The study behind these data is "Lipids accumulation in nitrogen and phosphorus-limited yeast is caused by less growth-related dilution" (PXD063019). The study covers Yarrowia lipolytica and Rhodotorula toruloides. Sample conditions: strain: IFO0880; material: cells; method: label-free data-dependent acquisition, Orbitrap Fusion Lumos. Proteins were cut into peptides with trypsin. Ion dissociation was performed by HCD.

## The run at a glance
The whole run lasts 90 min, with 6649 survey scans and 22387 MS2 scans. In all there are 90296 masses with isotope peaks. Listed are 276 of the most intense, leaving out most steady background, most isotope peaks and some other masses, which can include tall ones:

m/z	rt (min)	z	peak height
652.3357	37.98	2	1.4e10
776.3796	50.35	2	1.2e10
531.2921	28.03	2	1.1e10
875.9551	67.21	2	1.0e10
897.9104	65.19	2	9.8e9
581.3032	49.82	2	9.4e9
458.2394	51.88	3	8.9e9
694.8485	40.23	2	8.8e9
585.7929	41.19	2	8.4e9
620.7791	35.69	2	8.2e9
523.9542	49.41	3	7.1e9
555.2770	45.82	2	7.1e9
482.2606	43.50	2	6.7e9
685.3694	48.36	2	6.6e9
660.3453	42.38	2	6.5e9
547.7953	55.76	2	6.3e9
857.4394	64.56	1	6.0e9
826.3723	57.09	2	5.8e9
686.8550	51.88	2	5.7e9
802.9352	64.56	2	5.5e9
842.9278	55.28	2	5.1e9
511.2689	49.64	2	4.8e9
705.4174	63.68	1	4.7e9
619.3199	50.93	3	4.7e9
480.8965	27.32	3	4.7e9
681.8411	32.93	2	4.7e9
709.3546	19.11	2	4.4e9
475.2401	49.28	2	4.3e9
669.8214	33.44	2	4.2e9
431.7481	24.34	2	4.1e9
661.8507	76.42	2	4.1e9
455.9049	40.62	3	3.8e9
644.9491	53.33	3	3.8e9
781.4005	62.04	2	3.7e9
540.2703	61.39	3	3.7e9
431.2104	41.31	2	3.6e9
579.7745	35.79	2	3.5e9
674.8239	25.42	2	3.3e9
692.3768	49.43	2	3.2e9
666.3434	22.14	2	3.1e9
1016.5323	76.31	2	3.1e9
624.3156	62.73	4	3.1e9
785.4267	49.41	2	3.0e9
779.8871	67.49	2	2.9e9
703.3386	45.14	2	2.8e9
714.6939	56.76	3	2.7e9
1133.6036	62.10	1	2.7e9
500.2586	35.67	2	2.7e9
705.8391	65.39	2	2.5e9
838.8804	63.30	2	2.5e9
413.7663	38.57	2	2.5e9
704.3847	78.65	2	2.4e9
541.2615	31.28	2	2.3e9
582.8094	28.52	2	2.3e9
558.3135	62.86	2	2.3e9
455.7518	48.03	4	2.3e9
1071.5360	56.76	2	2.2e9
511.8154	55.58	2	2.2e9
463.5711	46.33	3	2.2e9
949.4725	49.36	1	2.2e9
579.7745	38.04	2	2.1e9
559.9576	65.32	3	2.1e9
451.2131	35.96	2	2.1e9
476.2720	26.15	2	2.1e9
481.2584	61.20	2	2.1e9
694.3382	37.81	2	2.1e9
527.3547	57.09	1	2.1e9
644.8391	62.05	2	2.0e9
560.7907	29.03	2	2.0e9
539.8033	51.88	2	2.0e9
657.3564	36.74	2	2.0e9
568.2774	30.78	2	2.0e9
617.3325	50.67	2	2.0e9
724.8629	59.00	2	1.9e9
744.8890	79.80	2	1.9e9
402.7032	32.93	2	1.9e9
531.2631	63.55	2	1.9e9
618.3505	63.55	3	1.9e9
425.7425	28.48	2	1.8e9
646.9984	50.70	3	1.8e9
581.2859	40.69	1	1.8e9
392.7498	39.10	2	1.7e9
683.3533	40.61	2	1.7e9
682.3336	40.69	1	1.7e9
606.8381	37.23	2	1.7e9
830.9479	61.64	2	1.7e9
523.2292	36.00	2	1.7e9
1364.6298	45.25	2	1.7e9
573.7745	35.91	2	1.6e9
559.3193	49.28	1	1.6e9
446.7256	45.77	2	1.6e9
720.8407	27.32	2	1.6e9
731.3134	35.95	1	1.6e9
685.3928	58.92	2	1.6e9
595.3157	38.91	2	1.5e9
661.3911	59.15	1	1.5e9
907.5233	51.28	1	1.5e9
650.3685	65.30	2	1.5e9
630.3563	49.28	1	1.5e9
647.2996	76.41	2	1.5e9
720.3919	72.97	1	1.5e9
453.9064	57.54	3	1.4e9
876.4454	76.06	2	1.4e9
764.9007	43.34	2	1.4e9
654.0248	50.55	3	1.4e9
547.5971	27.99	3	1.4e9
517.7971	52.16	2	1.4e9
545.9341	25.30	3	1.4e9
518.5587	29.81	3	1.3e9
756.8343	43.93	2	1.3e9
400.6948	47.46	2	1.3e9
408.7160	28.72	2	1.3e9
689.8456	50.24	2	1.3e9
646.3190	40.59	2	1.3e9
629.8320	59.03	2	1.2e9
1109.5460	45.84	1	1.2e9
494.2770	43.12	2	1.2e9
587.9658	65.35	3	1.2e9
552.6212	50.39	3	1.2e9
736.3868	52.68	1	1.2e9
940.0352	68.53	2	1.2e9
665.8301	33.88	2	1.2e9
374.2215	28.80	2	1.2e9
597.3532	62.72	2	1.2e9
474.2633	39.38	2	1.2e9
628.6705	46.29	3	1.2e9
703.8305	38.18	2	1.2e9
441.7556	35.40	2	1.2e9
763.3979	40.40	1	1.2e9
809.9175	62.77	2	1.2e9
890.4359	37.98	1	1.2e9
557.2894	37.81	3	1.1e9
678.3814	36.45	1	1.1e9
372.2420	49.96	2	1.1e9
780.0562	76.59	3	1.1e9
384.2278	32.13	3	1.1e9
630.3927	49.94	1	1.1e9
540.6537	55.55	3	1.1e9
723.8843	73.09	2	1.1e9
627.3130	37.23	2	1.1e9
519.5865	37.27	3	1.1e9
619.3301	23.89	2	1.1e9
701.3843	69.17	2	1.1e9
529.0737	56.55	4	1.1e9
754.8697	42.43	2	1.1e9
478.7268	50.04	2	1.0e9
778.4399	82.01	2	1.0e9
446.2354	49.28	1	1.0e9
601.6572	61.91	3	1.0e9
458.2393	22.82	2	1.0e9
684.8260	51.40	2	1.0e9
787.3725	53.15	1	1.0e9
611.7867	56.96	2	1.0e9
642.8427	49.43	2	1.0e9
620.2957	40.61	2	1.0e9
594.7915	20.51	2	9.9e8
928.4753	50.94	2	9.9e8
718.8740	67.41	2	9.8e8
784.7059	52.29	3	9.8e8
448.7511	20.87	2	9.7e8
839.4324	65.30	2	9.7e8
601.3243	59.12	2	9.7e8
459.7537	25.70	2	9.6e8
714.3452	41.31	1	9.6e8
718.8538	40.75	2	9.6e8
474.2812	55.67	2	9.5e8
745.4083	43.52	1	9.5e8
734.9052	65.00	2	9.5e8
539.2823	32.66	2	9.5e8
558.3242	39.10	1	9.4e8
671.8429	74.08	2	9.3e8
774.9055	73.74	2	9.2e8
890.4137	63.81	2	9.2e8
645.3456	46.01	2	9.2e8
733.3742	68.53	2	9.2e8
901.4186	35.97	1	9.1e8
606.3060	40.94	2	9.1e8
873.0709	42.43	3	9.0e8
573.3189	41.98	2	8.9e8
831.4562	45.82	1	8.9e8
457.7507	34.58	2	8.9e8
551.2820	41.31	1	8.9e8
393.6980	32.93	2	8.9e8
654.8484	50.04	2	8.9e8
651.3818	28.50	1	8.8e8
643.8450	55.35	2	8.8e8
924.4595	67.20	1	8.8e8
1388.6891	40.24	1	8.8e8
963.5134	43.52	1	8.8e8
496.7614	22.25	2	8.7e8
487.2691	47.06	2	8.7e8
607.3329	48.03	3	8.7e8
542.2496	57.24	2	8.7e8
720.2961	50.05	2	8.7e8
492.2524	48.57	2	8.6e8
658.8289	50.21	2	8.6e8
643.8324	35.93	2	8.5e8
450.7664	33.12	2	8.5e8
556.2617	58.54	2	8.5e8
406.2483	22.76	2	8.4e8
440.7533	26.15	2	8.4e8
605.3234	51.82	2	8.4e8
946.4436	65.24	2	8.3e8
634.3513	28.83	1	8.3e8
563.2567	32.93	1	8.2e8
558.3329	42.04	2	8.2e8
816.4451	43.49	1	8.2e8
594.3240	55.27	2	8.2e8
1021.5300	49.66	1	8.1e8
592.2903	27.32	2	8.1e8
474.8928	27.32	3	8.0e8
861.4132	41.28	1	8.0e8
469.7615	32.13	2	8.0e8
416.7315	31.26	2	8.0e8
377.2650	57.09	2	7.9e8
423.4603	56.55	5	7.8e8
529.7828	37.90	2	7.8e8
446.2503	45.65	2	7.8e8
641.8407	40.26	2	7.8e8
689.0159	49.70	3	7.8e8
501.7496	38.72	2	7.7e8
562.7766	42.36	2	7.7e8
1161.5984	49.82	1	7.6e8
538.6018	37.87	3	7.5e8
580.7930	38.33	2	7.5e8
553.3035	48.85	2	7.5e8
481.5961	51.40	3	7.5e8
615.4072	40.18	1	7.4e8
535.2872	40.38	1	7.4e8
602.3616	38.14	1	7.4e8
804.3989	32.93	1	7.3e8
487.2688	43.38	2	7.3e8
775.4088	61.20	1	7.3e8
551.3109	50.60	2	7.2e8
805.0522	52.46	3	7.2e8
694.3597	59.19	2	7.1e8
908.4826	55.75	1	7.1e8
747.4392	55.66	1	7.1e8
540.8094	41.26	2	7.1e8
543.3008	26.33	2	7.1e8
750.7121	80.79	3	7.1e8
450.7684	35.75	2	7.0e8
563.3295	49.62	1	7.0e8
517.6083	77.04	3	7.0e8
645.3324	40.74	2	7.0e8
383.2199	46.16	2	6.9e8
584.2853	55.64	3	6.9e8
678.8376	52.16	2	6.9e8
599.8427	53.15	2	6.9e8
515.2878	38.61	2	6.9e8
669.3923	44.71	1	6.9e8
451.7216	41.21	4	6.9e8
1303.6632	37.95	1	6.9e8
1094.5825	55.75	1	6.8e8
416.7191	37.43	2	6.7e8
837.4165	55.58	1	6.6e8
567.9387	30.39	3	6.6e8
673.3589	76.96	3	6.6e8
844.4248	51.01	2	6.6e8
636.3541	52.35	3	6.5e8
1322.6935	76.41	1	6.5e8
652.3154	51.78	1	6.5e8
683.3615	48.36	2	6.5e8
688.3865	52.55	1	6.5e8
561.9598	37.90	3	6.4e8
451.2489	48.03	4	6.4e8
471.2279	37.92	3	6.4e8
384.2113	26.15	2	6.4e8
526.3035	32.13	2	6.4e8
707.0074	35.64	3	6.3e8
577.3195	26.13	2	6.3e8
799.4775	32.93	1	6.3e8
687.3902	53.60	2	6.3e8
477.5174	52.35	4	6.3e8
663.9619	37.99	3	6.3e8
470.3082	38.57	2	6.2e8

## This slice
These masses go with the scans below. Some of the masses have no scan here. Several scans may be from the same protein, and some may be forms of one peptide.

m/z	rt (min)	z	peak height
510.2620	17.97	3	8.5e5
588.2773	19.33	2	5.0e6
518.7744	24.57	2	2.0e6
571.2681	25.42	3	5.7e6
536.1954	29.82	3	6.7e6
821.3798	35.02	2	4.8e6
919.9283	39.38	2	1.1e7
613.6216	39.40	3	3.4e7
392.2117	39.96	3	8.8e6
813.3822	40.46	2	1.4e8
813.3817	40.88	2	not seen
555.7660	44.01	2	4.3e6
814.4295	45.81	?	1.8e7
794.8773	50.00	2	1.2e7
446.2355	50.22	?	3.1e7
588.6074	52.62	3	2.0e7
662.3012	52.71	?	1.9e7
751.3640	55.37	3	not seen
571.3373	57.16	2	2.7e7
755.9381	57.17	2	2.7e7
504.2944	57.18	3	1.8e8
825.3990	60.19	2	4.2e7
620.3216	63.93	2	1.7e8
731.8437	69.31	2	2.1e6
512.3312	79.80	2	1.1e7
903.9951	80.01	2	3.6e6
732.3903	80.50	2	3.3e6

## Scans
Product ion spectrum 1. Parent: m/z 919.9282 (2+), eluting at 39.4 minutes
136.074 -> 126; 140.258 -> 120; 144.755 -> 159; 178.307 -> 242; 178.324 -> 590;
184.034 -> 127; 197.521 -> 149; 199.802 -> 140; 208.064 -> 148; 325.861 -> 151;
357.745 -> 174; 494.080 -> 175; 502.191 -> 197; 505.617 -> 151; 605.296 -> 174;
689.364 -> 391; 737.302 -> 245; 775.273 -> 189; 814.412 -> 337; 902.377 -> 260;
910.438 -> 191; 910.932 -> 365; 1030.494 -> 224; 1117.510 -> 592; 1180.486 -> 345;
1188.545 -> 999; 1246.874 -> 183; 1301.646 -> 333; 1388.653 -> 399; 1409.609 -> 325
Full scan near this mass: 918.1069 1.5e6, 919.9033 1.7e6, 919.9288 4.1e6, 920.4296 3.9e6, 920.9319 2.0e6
Interpreted peaks:
814.412  y8
1030.494  y10
1117.510  y11
1188.545  y12
1301.646  y13
1388.653  y14
910.932  precursor-H2O++
136.074  immonium Y
Best hit: ESAYSIASTDTGHSLGSR (90%)

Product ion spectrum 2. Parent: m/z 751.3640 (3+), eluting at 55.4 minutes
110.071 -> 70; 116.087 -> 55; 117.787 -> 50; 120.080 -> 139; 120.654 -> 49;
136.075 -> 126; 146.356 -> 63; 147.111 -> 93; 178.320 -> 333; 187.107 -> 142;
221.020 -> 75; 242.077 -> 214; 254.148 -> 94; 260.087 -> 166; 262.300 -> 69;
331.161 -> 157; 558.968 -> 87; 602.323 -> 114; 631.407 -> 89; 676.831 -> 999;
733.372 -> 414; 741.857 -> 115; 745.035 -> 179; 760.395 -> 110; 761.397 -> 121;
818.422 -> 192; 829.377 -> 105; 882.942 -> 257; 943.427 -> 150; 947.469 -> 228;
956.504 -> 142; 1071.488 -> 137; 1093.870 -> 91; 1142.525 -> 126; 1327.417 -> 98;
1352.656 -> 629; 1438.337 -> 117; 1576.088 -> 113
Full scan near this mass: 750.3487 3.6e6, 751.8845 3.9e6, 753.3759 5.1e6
Interpreted peaks:
147.111  y1
829.377  y8
943.427  y9
1071.488  y10
1142.525  y11
1352.656  y13
676.831  y13++
733.372  y14++
818.422  y16++
882.942  y17++
947.469  y18++
260.087  b3
242.077  b3-H2O
110.071  immonium H
Best hit: GSDVEEGLLPLAQNGSGSQHEK (99%)

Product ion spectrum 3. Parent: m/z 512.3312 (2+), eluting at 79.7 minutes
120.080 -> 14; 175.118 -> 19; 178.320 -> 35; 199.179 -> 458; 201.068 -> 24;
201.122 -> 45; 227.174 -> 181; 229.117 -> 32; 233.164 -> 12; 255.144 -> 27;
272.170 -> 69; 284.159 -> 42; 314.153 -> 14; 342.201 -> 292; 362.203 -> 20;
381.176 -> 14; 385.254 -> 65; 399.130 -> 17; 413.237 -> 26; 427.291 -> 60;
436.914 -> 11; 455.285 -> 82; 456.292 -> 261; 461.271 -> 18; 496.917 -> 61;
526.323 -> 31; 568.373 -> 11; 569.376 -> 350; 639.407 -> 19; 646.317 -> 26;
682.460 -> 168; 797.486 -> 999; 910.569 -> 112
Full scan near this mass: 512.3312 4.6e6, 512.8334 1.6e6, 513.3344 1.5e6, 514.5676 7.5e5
Interpreted peaks:
175.118  y1
272.170  y2
385.254  y3
456.292  y4
569.376  y5
682.460  y6
797.486  y7
910.569  y8
227.174  b2
342.201  b3
455.285  b4
568.373  b5
639.407  b6
255.144  y2-NH3
199.179  a2
427.291  a4
201.122  int ID-CO
229.117  int ID
413.237  int DILA
Best hit: IIDILAIPR (99%)

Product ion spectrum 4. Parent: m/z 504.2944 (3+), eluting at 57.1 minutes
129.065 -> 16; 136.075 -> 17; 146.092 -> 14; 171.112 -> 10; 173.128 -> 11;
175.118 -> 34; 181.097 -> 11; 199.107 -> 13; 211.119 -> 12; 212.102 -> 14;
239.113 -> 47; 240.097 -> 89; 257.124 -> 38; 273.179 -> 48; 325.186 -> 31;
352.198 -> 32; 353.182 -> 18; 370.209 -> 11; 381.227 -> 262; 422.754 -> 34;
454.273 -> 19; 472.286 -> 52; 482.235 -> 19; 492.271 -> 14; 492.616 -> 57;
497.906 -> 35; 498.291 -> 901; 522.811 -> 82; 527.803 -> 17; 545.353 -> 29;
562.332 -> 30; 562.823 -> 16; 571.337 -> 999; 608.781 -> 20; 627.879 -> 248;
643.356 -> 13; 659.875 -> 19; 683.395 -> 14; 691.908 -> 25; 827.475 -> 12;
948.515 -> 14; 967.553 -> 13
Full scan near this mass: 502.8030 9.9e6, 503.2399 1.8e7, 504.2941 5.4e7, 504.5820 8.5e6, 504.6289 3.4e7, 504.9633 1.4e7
Interpreted peaks:
175.118  y1
545.353  y4
273.179  y4++
422.754  y7++
472.286  y8++
522.811  y9++
571.337  y10++
381.227  y10+++
627.879  y11++
691.908  y12++
257.124  b2
370.209  b3
643.356  y5-NH3
827.475  y7-NH3
562.332  y10-H2O++
562.823  y10-NH3++
683.395  y12-NH3++
239.113  b2-H2O
240.097  b2-NH3
352.198  b3-H2O
353.182  b3-NH3
948.515  b9-H2O
659.875  b12-H2O++
498.291  precursor-H2O+++
171.112  int VA
181.097  int PT-H2O
199.107  int PT
Best hit: QQIPTVALDTLRR (99%)

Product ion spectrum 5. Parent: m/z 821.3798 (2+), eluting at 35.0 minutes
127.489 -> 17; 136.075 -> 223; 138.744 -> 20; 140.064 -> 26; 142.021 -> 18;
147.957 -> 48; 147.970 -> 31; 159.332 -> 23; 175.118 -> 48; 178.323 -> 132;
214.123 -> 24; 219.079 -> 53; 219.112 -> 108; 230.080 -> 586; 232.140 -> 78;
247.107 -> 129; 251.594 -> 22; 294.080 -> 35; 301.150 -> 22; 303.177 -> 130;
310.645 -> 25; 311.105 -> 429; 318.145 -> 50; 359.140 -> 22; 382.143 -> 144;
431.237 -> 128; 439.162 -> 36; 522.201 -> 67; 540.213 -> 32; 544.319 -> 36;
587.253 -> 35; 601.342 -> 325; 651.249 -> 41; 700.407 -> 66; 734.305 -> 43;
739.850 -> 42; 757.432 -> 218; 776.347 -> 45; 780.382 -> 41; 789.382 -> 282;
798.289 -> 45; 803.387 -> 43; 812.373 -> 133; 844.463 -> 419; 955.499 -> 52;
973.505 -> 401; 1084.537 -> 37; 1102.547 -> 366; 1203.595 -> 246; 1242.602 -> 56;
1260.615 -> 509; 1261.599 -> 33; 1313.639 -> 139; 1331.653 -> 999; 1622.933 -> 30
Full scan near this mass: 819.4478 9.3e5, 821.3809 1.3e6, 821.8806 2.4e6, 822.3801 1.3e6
Interpreted peaks:
175.118  y1
232.140  y2
303.177  y3
431.237  y4
544.319  y5
601.342  y6
700.407  y7
757.432  y8
844.463  y9
973.505  y10
1102.547  y11
1203.595  y12
1260.615  y13
1331.653  y14
739.850  y15++
311.105  b2
382.143  b3
439.162  b4
540.213  b5
798.289  b7
955.499  y10-H2O
1084.537  y11-H2O
1242.602  y13-H2O
1313.639  y14-H2O
247.107  b2-CH4SO
318.145  b3-CH4SO
522.201  b5-H2O
651.249  b6-H2O
789.382  precursor-CH4SO++
812.373  precursor-H2O++
219.079  int M[Oxidation]A
301.150  int SGVG
136.075  immonium Y
Best hit: YM[Oxidation]AGTEESGVGLQAGR (99%)

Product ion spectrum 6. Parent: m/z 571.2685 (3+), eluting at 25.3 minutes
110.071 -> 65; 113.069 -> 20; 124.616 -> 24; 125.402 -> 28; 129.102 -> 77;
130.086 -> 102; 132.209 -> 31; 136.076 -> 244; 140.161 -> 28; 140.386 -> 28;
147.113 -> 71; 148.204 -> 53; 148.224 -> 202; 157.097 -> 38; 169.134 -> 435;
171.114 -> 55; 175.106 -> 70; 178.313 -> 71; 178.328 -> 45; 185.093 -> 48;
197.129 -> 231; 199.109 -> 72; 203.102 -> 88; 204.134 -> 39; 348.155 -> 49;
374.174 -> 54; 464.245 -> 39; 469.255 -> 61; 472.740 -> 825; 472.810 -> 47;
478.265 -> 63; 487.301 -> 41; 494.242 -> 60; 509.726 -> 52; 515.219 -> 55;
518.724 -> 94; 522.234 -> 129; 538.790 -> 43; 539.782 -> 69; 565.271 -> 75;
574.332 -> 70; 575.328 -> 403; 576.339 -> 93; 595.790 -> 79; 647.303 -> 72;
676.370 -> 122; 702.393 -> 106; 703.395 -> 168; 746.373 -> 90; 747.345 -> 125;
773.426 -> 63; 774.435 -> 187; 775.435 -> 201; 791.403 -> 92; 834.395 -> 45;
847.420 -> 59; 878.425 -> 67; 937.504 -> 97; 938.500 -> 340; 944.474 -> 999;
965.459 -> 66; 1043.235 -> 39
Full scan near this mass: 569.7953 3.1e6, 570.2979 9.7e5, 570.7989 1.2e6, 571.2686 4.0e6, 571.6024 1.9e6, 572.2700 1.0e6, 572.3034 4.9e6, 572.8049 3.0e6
Interpreted peaks:
147.113  y1
478.265  y4
575.328  y5
676.370  y6
791.403  y7
878.425  y8
965.459  y9
595.790  y12++
522.234  b5
747.345  b8
374.174  b8++
518.724  b11++
129.102  y1-H2O
130.086  y1-NH3
185.093  a2
565.271  precursor-H2O+++
110.071  immonium H
136.076  immonium Y
Best hit: PDTHAPGASSDTPPAYK (99%)

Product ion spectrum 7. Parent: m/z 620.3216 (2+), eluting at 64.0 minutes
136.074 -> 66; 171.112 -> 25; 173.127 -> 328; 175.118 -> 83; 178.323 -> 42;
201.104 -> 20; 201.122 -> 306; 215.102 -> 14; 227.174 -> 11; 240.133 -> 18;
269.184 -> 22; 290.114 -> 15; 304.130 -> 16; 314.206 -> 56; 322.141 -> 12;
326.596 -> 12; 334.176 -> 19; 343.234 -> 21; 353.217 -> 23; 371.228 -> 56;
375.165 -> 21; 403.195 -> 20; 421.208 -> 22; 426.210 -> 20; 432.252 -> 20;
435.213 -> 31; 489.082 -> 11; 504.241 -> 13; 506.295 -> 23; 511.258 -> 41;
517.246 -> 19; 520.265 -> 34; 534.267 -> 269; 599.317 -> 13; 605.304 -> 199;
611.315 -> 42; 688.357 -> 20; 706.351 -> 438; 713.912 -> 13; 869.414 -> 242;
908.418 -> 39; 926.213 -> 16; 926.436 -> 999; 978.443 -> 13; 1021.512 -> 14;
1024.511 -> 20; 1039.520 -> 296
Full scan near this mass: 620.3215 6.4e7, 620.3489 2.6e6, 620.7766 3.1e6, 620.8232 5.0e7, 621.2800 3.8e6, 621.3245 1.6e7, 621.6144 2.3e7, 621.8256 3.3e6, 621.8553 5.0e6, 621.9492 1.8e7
Interpreted peaks:
175.118  y1
534.267  y4
605.304  y5
706.351  y6
869.414  y7
435.213  y7++
926.436  y8
1039.520  y9
520.265  y9++
201.122  b2
314.206  b3
371.228  b4
426.210  y7-H2O++
908.418  y8-H2O
1021.512  y9-H2O
511.258  y9-H2O++
353.217  b4-H2O
173.127  a2
343.234  a4
611.315  precursor-H2O++
171.112  int IG
227.174  int LI
304.130  int GYT-H2O
322.141  int GYT
334.176  int IGY
136.074  immonium Y
Best hit: SLIGYTAPFDR (99%)

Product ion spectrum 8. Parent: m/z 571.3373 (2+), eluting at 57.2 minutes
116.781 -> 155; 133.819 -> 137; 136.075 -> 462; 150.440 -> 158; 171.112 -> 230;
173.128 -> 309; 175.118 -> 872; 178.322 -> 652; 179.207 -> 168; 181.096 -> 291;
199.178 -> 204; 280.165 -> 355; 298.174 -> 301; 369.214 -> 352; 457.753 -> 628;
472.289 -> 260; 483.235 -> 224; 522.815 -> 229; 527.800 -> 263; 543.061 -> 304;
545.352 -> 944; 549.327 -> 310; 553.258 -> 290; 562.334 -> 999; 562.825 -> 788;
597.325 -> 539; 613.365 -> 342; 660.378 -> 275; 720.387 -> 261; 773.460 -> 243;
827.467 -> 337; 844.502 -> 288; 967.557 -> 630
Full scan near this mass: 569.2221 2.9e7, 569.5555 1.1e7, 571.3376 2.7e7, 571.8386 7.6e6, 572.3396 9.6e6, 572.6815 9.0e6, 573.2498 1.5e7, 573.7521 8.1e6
Against scan 4, the neutral mass is about 369.20 Da lighter. The two peak together, so the shorter may have broken off the longer in the ion source. The peaks in common include that scan's y1, y4, y8++ and y9++.
Interpreted peaks:
175.118  y1
545.352  y4
660.378  y5
773.460  y6
844.502  y7
472.289  y8++
522.815  y9++
298.174  b3
369.214  b4
597.325  b6
967.557  b9
827.467  y7-NH3
181.096  b2-H2O
280.165  b3-H2O
171.112  a2
562.334  precursor-H2O++
562.825  precursor-NH3++
Best hit: PTVALDTLRR (99%)

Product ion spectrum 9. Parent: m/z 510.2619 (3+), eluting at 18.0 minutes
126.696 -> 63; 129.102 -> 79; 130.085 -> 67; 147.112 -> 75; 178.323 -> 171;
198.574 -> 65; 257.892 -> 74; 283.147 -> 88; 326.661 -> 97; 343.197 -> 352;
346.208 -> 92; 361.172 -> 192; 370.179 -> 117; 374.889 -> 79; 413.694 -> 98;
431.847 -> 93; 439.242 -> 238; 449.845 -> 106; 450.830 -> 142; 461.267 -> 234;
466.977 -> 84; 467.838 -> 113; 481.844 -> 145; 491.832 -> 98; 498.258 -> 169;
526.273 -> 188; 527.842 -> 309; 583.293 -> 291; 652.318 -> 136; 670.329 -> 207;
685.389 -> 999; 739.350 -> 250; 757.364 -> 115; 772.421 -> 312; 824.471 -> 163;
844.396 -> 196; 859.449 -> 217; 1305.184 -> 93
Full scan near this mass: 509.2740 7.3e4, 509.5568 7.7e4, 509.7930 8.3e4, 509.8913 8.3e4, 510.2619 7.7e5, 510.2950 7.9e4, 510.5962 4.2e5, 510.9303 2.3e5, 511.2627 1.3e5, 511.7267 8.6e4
Interpreted peaks:
147.112  y1
346.208  y3
685.389  y6
343.197  y6++
772.421  y7
859.449  y8
439.242  b5
526.273  b6
583.293  b7
670.329  b8
757.364  b9
844.396  b10
129.102  y1-H2O
130.085  y1-NH3
283.147  b7-H2O++
652.318  b8-H2O
326.661  b8-H2O++
739.350  b9-H2O
370.179  b9-H2O++
413.694  b10-H2O++
Best hit: RGPGASGSSSPELAQK (99%)

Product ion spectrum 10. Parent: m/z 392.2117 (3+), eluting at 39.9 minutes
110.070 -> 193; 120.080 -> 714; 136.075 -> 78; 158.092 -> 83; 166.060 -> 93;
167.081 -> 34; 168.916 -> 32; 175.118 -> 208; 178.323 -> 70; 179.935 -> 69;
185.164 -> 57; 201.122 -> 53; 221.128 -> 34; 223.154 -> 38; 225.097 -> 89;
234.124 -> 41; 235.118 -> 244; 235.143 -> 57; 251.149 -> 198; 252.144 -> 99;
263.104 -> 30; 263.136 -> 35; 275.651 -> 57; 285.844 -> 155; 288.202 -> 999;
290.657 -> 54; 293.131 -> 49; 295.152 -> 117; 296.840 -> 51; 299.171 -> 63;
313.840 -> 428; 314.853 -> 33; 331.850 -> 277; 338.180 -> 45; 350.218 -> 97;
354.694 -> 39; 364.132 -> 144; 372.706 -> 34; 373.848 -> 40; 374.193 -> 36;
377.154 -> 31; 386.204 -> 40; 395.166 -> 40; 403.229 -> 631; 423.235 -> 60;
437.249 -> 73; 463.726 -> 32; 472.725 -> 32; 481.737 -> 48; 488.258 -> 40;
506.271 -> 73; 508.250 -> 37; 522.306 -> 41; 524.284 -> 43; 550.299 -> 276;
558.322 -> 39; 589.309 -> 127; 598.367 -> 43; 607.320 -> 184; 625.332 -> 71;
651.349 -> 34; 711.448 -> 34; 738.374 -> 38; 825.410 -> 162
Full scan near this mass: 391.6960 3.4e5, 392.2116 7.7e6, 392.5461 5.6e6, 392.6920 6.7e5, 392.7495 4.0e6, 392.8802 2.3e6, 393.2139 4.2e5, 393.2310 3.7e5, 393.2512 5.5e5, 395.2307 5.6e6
Interpreted peaks:
175.118  y1
288.202  y2
403.229  y3
550.299  y4
275.651  y4++
651.349  y5
738.374  y6
825.410  y7
481.737  y8++
350.218  b3
437.249  b4
524.284  b5
625.332  b6
158.092  y1-NH3
472.725  y8-H2O++
506.271  b5-H2O
607.320  b6-H2O
185.164  a2
386.204  precursor-H2O+++
223.154  int LH-CO
225.097  int HS
251.149  int LH
263.104  int FD
338.180  int LHS
110.070  immonium H
120.080  immonium F
Best hit: VLHSSTFDLR (99%)

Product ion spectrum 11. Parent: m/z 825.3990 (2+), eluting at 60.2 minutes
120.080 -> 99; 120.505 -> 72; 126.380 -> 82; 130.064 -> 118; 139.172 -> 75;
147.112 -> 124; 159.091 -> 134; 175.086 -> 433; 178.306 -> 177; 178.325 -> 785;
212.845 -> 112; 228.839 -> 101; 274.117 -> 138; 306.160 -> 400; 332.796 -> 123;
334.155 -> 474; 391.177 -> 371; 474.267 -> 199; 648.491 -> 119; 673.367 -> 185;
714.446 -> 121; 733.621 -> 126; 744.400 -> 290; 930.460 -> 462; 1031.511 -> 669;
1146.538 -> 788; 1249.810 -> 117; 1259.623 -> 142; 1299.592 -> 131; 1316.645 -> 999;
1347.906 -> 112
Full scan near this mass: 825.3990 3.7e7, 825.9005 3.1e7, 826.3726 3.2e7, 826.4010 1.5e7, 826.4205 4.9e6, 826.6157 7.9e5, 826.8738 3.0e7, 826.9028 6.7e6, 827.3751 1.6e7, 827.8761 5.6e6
Interpreted peaks:
147.112  y1
474.267  y5
673.367  y7
744.400  y8
930.460  y10
1031.511  y11
1146.538  y12
1259.623  y13
1316.645  y14
334.155  b2
391.177  b3
306.160  a2
120.080  immonium F
159.091  immonium W
Best hit: FWGLDTGEAAQGAQAK (99%)

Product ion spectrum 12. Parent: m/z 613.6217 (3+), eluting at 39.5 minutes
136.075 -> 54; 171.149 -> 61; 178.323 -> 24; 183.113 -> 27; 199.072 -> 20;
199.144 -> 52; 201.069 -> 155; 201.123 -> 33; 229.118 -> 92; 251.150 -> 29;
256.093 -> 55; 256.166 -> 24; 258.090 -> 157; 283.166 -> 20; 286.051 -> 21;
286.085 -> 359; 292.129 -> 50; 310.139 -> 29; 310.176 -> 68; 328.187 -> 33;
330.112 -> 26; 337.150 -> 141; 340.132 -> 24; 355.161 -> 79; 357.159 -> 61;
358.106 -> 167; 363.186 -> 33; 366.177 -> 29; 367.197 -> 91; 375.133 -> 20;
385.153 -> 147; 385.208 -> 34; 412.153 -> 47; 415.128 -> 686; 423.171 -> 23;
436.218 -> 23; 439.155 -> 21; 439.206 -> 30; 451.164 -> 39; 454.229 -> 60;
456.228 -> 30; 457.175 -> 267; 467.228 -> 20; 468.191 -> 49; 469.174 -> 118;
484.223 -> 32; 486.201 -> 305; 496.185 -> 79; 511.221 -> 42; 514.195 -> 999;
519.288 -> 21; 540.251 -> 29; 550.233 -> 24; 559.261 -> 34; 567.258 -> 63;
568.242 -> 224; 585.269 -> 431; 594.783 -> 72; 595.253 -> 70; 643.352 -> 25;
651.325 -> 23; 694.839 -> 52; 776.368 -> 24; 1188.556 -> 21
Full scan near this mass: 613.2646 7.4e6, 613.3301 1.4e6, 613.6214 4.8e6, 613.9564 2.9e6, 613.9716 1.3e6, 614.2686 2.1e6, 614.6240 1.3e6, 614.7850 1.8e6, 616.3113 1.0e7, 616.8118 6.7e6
Interpreted peaks:
519.288  y5
559.261  y11++
1188.556  y12
594.783  y12++
651.325  y13++
694.839  y14++
776.368  y15++
199.072  b2-H2O
136.075  immonium Y
Best hit: ESAYSIASTDTGHSLGSR (90%)

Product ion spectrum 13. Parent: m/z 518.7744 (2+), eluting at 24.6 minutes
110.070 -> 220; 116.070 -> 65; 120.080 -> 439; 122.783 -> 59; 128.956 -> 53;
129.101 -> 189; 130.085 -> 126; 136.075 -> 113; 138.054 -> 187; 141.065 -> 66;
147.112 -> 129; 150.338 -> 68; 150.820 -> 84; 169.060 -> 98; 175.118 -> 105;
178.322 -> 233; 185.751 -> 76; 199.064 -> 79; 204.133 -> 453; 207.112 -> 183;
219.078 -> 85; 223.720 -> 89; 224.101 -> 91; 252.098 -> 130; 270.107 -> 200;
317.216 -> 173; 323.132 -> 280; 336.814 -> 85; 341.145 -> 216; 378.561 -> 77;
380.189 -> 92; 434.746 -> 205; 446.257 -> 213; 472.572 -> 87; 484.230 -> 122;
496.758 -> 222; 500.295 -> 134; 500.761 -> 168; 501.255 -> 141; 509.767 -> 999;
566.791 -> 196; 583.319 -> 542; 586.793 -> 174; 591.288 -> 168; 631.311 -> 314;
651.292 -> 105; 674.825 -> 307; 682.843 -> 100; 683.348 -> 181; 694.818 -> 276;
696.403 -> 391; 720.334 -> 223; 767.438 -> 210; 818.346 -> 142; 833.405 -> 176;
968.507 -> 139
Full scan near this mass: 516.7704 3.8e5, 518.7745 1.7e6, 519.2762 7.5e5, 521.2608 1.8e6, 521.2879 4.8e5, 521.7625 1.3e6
Interpreted peaks: none
Best hit: no reliable match

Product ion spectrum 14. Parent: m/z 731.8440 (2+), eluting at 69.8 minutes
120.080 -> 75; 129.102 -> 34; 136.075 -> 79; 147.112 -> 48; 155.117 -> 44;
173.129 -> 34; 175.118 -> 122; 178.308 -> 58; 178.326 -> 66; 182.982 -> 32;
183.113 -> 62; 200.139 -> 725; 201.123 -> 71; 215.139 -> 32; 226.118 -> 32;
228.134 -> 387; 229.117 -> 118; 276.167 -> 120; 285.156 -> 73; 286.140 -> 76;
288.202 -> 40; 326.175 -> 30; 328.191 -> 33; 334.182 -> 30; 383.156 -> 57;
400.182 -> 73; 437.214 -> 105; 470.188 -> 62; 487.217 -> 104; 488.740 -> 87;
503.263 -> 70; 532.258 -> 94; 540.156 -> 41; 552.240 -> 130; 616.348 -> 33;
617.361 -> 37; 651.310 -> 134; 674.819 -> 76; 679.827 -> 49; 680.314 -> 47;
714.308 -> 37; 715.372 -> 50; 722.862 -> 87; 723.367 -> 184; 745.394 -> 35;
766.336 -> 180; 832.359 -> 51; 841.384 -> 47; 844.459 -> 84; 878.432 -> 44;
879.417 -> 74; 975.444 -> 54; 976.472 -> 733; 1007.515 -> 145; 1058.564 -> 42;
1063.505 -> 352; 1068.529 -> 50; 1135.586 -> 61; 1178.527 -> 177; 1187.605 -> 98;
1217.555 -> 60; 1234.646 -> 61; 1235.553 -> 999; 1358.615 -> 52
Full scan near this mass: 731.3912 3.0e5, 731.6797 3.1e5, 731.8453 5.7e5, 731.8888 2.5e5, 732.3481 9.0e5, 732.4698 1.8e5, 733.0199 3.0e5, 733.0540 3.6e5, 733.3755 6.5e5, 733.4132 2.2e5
Interpreted peaks:
175.118  y1
437.214  y3
552.240  y4
651.310  y5
766.336  y6
879.417  y7
976.472  y8
488.740  y8++
1063.505  y9
532.258  y9++
1178.527  y10
1235.553  y11
674.819  y12++
228.134  b2
285.156  b3
400.182  b4
487.217  b5
383.156  b4-NH3
470.188  b5-NH3
200.139  a2
201.123  int LD-CO
229.117  int LD
286.140  int LGD
120.080  immonium F
Best hit: NLGDSPLDVDFDR (99%)

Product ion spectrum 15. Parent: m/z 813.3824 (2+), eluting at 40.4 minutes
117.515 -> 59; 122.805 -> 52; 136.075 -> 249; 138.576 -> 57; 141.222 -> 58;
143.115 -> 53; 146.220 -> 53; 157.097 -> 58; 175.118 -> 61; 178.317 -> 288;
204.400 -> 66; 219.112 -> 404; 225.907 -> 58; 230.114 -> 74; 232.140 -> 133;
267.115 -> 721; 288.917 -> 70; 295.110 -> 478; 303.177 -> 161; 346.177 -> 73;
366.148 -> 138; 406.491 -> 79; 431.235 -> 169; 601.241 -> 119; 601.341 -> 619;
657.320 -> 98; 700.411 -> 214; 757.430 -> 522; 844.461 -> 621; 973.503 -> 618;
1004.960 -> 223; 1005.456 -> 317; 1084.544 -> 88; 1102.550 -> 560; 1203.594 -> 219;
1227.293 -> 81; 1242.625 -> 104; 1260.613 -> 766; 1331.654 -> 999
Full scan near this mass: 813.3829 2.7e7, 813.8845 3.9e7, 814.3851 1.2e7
Relative to scan 5, this peptide measures about 15.99 Da lighter. The peaks in common include scan 5's y7, y8, y9, y10, y11, y12, y13 and y14. Moved by the same mass: that scan's b2 to 295.110, b3 to 366.148.
Interpreted peaks:
175.118  y1
232.140  y2
303.177  y3
431.235  y4
601.341  y6
700.411  y7
757.430  y8
844.461  y9
973.503  y10
1102.550  y11
1203.594  y12
1260.613  y13
1331.654  y14
295.110  b2
366.148  b3
1084.544  y11-H2O
657.320  y14-H2O++
267.115  a2
157.097  int GV
230.114  int AGT
136.075  immonium Y
Best hit: YMAGTEESGVGLQAGR (99%)

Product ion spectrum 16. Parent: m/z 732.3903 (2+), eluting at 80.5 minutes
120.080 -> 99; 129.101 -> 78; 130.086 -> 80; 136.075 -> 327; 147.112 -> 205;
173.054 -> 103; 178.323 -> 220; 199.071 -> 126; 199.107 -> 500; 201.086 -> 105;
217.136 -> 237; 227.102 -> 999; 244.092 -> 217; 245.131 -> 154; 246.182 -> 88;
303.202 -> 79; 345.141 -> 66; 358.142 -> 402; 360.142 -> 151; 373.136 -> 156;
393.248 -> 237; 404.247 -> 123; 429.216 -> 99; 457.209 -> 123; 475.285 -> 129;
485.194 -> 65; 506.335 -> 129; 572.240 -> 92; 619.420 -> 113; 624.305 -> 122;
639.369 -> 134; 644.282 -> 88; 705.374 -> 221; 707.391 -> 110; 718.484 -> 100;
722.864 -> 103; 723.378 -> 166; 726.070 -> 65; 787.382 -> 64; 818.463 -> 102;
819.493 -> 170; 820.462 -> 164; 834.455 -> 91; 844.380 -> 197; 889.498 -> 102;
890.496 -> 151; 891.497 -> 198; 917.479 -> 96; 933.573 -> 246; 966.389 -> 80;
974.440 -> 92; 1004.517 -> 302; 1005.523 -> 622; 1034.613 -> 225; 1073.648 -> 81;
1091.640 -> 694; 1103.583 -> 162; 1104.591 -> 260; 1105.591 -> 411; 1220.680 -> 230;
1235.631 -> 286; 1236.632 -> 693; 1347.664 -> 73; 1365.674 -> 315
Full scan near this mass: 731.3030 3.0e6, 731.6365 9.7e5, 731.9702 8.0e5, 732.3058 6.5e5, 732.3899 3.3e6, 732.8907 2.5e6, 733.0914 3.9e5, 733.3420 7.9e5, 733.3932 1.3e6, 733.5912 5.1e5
Interpreted peaks: none
Best hit: not identified

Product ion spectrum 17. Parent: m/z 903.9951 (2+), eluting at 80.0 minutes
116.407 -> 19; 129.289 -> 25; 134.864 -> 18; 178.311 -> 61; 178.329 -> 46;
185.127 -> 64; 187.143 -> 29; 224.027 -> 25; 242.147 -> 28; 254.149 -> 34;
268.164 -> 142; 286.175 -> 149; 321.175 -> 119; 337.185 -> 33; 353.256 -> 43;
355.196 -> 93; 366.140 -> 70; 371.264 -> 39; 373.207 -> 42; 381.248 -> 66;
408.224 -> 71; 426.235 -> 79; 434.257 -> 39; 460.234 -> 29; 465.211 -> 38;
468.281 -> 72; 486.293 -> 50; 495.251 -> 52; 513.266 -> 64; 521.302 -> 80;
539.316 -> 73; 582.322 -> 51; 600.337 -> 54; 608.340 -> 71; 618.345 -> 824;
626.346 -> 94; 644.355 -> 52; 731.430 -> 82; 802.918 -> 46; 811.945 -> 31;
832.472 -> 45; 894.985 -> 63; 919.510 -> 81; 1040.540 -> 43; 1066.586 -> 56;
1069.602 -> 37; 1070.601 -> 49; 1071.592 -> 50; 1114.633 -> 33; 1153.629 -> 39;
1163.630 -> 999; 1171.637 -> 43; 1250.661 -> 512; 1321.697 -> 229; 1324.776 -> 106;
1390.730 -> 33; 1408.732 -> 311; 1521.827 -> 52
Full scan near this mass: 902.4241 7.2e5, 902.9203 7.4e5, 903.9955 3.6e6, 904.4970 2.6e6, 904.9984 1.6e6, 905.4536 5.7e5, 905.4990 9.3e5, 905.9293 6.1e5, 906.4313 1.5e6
Interpreted peaks:
321.175  y3
434.257  y4
521.302  y5
618.345  y6
731.430  y7
832.472  y8
919.510  y9
1066.586  y10
1163.630  y11
582.322  y11++
1250.661  y12
1321.697  y13
1408.732  y14
1521.827  y15
811.945  y16++
185.127  b2
286.175  b3
486.293  b5
644.355  b7
600.337  y6-H2O
1390.730  y14-H2O
802.918  y16-H2O++
268.164  b3-H2O
381.248  b4-H2O
468.281  b5-H2O
539.316  b6-H2O
626.346  b7-H2O
1171.637  b12-H2O
894.985  precursor-H2O++
373.207  int ATLS
Best hit: LATLSASPFSTIPSLSSK (99%)

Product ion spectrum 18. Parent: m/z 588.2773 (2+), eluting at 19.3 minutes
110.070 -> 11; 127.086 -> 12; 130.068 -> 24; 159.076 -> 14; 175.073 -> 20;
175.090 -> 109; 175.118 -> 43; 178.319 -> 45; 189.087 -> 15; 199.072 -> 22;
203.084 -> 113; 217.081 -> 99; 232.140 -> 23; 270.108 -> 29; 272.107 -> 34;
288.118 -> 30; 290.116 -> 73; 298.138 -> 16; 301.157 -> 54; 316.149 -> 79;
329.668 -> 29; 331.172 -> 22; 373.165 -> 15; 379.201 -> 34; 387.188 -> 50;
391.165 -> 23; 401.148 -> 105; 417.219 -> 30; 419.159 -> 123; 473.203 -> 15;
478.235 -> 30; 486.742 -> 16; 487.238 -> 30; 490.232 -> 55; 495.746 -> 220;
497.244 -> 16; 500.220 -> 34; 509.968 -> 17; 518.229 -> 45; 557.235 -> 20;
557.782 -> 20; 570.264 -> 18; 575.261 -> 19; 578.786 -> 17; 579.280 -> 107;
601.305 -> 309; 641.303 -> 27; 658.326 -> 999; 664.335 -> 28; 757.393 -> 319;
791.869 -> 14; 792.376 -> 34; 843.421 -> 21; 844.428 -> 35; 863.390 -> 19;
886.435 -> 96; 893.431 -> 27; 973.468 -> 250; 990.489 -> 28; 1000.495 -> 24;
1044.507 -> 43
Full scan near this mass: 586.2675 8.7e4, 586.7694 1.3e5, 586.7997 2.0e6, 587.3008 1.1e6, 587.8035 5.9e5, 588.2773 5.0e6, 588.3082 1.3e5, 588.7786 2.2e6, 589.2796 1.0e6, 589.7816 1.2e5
Interpreted peaks:
175.118  y1
232.140  y2
417.219  y4
601.305  y6
301.157  y6++
658.326  y7
329.668  y7++
757.393  y8
379.201  y8++
886.435  y9
973.468  y10
487.238  y10++
1044.507  y11
203.084  b2
290.116  b3
419.159  b4
518.229  b5
641.303  y7-NH3
478.235  y10-H2O++
272.107  b3-H2O
401.148  b4-H2O
500.220  b5-H2O
557.235  b6-H2O
175.090  a2
391.165  a4
490.232  a5
159.076  int AS
189.087  int SE-CO
199.072  int SE-H2O
217.081  int SE
270.108  int ASE-H2O
288.118  int ASE
298.138  int SEV-H2O
316.149  int SEV
387.188  int ASEV
Best hit: MASEVGPSGQGR (99%)

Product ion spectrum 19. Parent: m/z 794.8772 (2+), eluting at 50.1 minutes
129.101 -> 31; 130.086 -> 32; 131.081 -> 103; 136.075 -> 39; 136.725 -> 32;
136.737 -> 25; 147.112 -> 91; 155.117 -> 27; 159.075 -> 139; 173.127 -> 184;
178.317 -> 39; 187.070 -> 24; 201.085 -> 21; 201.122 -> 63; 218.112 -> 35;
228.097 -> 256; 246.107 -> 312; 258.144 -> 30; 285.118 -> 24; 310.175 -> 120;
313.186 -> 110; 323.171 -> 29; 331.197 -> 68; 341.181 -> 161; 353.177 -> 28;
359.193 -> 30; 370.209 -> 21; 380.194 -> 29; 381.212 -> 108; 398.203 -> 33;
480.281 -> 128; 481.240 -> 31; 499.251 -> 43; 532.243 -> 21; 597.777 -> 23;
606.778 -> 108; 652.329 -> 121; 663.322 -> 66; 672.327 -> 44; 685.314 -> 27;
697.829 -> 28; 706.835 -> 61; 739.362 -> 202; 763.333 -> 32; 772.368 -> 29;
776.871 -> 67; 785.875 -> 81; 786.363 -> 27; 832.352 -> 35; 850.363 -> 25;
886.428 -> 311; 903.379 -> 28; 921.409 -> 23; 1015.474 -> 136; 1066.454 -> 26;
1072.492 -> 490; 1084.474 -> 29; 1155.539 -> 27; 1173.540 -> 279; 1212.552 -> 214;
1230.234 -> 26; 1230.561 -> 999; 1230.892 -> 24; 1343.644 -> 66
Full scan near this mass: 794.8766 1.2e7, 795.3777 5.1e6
Interpreted peaks:
147.112  y1
310.175  y2
381.212  y3
480.281  y4
652.329  y6
739.362  y7
886.428  y8
1015.474  y9
1072.492  y10
1173.540  y11
1230.561  y12
1343.644  y13
672.327  y13++
159.075  b2
246.107  b3
359.193  b4
129.101  y1-H2O
130.086  y1-NH3
1155.539  y11-H2O
1212.552  y12-H2O
606.778  y12-H2O++
663.322  y13-H2O++
706.835  y14-H2O++
228.097  b3-H2O
341.181  b4-H2O
398.203  b5-H2O
499.251  b6-H2O
685.314  b8-H2O
131.081  a2
218.112  a3
331.197  a4
785.875  precursor-H2O++
786.363  precursor-NH3++
173.127  int SI-CO
187.070  int GE
201.122  int SI
258.144  int SIG
136.075  immonium Y
Best hit: SASIGTGEFSGDVAYK (99%)

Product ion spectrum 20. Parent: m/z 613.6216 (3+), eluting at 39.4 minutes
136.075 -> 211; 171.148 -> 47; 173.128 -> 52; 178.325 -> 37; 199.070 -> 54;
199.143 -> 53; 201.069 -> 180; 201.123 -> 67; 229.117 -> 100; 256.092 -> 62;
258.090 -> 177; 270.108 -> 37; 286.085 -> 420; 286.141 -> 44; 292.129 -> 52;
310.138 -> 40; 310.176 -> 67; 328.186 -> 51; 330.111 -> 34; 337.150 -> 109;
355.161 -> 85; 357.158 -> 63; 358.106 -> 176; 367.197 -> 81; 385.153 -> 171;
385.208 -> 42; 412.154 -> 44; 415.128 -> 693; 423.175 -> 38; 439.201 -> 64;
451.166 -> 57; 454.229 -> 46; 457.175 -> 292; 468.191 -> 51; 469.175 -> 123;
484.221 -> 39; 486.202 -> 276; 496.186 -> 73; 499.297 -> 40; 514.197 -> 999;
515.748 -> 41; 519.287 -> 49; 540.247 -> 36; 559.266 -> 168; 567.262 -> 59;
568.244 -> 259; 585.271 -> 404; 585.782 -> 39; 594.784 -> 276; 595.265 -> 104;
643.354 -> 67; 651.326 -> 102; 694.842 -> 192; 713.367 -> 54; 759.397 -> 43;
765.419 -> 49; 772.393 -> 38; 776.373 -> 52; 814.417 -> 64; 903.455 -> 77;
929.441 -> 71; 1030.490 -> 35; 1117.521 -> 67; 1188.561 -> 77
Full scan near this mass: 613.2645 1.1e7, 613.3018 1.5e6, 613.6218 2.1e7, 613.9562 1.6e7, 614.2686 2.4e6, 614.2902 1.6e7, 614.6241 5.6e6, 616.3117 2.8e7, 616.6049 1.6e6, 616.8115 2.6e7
The same precursor as scan 12 and at about the same time. Recurring here: that scan's y5, y11++, y12, y12++, y13++, y14++ and y15++.
Interpreted peaks:
519.287  y5
713.367  y7
814.417  y8
929.441  y9
1030.490  y10
515.748  y10++
1117.521  y11
559.266  y11++
1188.561  y12
594.784  y12++
651.326  y13++
694.842  y14++
776.373  y15++
585.782  y12-H2O++
199.070  b2-H2O
270.108  b3-H2O
136.075  immonium Y
Best hit: ESAYSIASTDTGHSLGSR (99%)

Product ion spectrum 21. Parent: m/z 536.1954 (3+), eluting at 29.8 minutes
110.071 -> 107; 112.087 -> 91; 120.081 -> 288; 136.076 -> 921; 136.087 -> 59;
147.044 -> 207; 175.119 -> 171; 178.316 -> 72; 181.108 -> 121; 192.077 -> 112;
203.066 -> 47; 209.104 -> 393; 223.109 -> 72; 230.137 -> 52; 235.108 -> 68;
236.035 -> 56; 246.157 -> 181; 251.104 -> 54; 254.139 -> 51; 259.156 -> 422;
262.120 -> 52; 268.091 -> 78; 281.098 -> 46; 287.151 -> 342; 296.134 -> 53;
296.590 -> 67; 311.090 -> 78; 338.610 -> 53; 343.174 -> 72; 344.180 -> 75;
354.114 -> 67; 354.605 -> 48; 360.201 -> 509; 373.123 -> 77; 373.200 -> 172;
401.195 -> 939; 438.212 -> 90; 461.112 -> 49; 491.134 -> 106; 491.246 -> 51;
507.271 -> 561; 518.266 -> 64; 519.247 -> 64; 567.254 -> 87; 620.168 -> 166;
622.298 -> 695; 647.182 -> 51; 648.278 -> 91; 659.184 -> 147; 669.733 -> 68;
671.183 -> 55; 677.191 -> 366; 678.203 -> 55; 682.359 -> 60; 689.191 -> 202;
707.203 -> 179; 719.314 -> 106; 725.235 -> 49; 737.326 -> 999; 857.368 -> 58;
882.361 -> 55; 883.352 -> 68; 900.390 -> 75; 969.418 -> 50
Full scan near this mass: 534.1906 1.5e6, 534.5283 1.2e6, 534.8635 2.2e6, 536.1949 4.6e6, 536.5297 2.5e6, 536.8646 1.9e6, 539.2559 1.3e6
Interpreted peaks: none
Best hit: no reliable match

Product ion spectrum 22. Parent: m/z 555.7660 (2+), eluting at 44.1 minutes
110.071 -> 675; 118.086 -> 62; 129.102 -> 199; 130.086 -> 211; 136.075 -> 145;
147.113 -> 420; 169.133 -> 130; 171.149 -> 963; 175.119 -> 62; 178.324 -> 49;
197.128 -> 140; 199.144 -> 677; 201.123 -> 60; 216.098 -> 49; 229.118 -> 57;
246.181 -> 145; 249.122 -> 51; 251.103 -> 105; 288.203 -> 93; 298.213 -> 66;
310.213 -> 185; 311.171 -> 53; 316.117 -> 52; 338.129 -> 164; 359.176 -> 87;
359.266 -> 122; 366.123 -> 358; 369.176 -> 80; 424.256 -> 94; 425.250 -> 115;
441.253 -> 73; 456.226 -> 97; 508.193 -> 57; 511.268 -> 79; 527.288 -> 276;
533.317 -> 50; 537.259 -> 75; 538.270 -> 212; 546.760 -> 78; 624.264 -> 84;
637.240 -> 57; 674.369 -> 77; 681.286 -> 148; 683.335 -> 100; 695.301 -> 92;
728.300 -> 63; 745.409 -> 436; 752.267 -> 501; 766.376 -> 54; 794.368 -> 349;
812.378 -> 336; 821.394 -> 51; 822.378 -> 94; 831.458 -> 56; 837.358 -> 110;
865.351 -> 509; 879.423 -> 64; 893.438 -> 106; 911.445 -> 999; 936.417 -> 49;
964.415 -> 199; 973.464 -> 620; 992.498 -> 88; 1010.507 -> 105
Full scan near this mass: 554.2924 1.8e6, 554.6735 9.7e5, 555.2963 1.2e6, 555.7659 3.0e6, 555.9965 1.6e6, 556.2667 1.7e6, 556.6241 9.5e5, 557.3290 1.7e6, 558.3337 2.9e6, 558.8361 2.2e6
Interpreted peaks:
147.113  y1
246.181  y2
359.266  y3
674.369  y6
745.409  y7
973.464  y8
366.123  b2
508.193  b4
637.240  b5
752.267  b6
865.351  b7
964.415  b8
129.102  y1-H2O
130.086  y1-NH3
338.129  a2
837.358  a7
546.760  precursor-H2O++
110.071  immonium H
Best hit: HC[Nethylmaleimide]AAEDLVK (99%)

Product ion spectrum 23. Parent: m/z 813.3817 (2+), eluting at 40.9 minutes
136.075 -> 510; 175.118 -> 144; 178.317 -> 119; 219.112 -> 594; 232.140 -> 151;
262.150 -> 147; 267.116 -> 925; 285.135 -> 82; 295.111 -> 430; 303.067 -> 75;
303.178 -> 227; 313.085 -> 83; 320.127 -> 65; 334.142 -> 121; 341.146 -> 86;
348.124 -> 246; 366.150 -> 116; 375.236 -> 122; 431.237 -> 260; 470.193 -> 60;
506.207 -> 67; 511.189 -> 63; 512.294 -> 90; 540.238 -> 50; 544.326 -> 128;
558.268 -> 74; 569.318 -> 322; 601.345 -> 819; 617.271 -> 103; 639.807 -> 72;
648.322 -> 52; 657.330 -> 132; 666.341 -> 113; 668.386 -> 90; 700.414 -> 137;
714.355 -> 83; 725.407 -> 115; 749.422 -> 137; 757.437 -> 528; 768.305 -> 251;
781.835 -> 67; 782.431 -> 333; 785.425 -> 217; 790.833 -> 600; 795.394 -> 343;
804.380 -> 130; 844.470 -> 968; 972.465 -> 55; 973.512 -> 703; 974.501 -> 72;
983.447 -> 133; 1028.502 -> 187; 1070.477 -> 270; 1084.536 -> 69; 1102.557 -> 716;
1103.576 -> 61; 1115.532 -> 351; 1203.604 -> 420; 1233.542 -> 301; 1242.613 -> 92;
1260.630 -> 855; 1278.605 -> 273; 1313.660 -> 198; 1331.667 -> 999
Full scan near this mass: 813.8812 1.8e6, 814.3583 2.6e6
The same precursor as scan 15. Recurring here: scan 15's y7, y8, y9, y10, y11, y12, y13 and y14.
Interpreted peaks:
175.118  y1
232.140  y2
303.178  y3
431.237  y4
544.326  y5
601.345  y6
700.414  y7
757.437  y8
844.470  y9
973.512  y10
1102.557  y11
1203.604  y12
1260.630  y13
1331.667  y14
666.341  y14++
295.111  b2
366.150  b3
1084.536  y11-H2O
1242.613  y13-H2O
1313.660  y14-H2O
657.330  y14-H2O++
506.207  b5-H2O
267.116  a2
804.380  precursor-H2O++
136.075  immonium Y
Best hit: YMAGTEESGVGLQAGR (99%)

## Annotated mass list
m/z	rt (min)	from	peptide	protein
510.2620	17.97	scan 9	RGPGASGSSSPELAQK	Exocyst complex component Sec8 (A0A0K3CDX6)
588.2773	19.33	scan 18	MASEVGPSGQGR	BY PROTMAP: gi|472586745|gb|EMS24264.1| GTPase activating protein [Rhodosporidium toruloides NP11] gi|647398159|emb|CDR41786.1| RHTO0S06e06304g1_1 [Rhodosporidium toruloides] (A0A0K3CFZ6)
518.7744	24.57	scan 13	unlabelled	-
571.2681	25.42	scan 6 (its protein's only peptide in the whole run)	PDTHAPGASSDTPPAYK	Uncharacterized protein family UPF0311 (A0A2S9ZXL3) (rests on one peptide)
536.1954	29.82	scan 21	unlabelled	-
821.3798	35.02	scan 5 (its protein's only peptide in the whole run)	YM[Oxidation]AGTEESGVGLQAGR	BY PROTMAP: gi|472586101|gb|EMS23643.1| Mpe1-like protein [Rhodosporidium toruloides NP11] gi|647395494|emb|CDR36949.1| RHTO0S02e08944g1_1 [Rhodosporidium toruloides] (A0A0K3C655) (rests on one peptide)
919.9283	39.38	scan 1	ESAYSIASTDTGHSLGSR	Exocyst complex component Sec8 (A0A0K3CDX6)
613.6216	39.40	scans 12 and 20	ESAYSIASTDTGHSLGSR	Exocyst complex component Sec8 (A0A0K3CDX6)
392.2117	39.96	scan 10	VLHSSTFDLR	BY PROTMAP: gi|472587509|gb|EMS25005.1| cohesin complex subunit SA-1/2 [Rhodosporidium toruloides NP11] gi|647398558|emb|CDR42575.1| RHTO0S07e01508g1_1 [Rhodosporidium toruloides] (A0A0K3CDJ1)
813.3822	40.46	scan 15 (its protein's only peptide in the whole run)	YMAGTEESGVGLQAGR	BY PROTMAP: gi|472586101|gb|EMS23643.1| Mpe1-like protein [Rhodosporidium toruloides NP11] gi|647395494|emb|CDR36949.1| RHTO0S02e08944g1_1 [Rhodosporidium toruloides] (A0A0K3C655) (rests on one peptide)
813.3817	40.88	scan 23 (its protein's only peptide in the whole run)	YMAGTEESGVGLQAGR	BY PROTMAP: gi|472586101|gb|EMS23643.1| Mpe1-like protein [Rhodosporidium toruloides NP11] gi|647395494|emb|CDR36949.1| RHTO0S02e08944g1_1 [Rhodosporidium toruloides] (A0A0K3C655) (rests on one peptide)
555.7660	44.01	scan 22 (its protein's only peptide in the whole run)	HC[Nethylmaleimide]AAEDLVK	a variant or close relative of COQ3 (rests on one peptide)
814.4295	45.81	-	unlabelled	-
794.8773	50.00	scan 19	SASIGTGEFSGDVAYK	FAD dependent oxidoreductase (A0A2S9ZYL6)
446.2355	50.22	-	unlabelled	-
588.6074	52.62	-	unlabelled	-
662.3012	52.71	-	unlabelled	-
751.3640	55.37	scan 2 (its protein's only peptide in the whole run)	GSDVEEGLLPLAQNGSGSQHEK	Glycosyl transferase CAP10 domain-containing protein (A0A0K3CLV6) (rests on one peptide)
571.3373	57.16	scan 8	PTVALDTLRR	FAD dependent oxidoreductase (A0A2S9ZYL6)
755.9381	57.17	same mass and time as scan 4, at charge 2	QQIPTVALDTLRR	FAD dependent oxidoreductase (A0A2S9ZYL6)
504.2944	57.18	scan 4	QQIPTVALDTLRR	FAD dependent oxidoreductase (A0A2S9ZYL6)
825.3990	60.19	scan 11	FWGLDTGEAAQGAQAK	Holocytochrome c-type synthase (A0A0K3CJF0)
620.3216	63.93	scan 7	SLIGYTAPFDR	Holocytochrome c-type synthase (A0A0K3CJF0)
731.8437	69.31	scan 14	NLGDSPLDVDFDR	Exocyst complex component Sec8 (A0A0K3CDX6)
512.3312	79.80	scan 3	IIDILAIPR	BY PROTMAP: gi|472587509|gb|EMS25005.1| cohesin complex subunit SA-1/2 [Rhodosporidium toruloides NP11] gi|647398558|emb|CDR42575.1| RHTO0S07e01508g1_1 [Rhodosporidium toruloides] (A0A0K3CDJ1)
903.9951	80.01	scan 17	LATLSASPFSTIPSLSSK	BY PROTMAP: gi|472586745|gb|EMS24264.1| GTPase activating protein [Rhodosporidium toruloides NP11] gi|647398159|emb|CDR41786.1| RHTO0S06e06304g1_1 [Rhodosporidium toruloides] (A0A0K3CFZ6)
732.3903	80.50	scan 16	unlabelled	-

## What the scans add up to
- Scans 1, 9, 12, 14 and 20: 3 peptides of Exocyst complex component Sec8 (FGENESH: predicted gene_5.534, A0A0K3CDX6). These scans cover residues 212-227, 1199-1216 and 1363-1375 of its 1472 residues.
- Scans 3 and 10: 2 peptides of BY PROTMAP: gi|472587509|gb|EMS25005.1| cohesin complex subunit SA-1/2 [Rhodosporidium toruloides NP11] gi|647398558|emb|CDR42575.1| RHTO0S07e01508g1_1 [Rhodosporidium toruloides] (FGENESH: predicted gene_7.15, A0A0K3CDJ1). These scans cover residues 768-776 and 1138-1147 of its 1530 residues.
- Scans 4, 8 and 19: 3 peptides of FAD dependent oxidoreductase (AAT19DRAFT_10991, A0A2S9ZYL6). These scans cover residues 126-141 and 299-311 of its 454 residues.
- Scans 7 and 11: 2 peptides of Holocytochrome c-type synthase (FGENESH: predicted gene_11.126, A0A0K3CJF0). These scans cover residues 208-218 and 321-336 of its 340 residues.
- Scans 17 and 18: 2 peptides of BY PROTMAP: gi|472586745|gb|EMS24264.1| GTPase activating protein [Rhodosporidium toruloides NP11] gi|647398159|emb|CDR41786.1| RHTO0S06e06304g1_1 [Rhodosporidium toruloides] (FGENESH: predicted gene_3.433, A0A0K3CFZ6). These scans cover residues 333-350 and 472-483 of its 738 residues.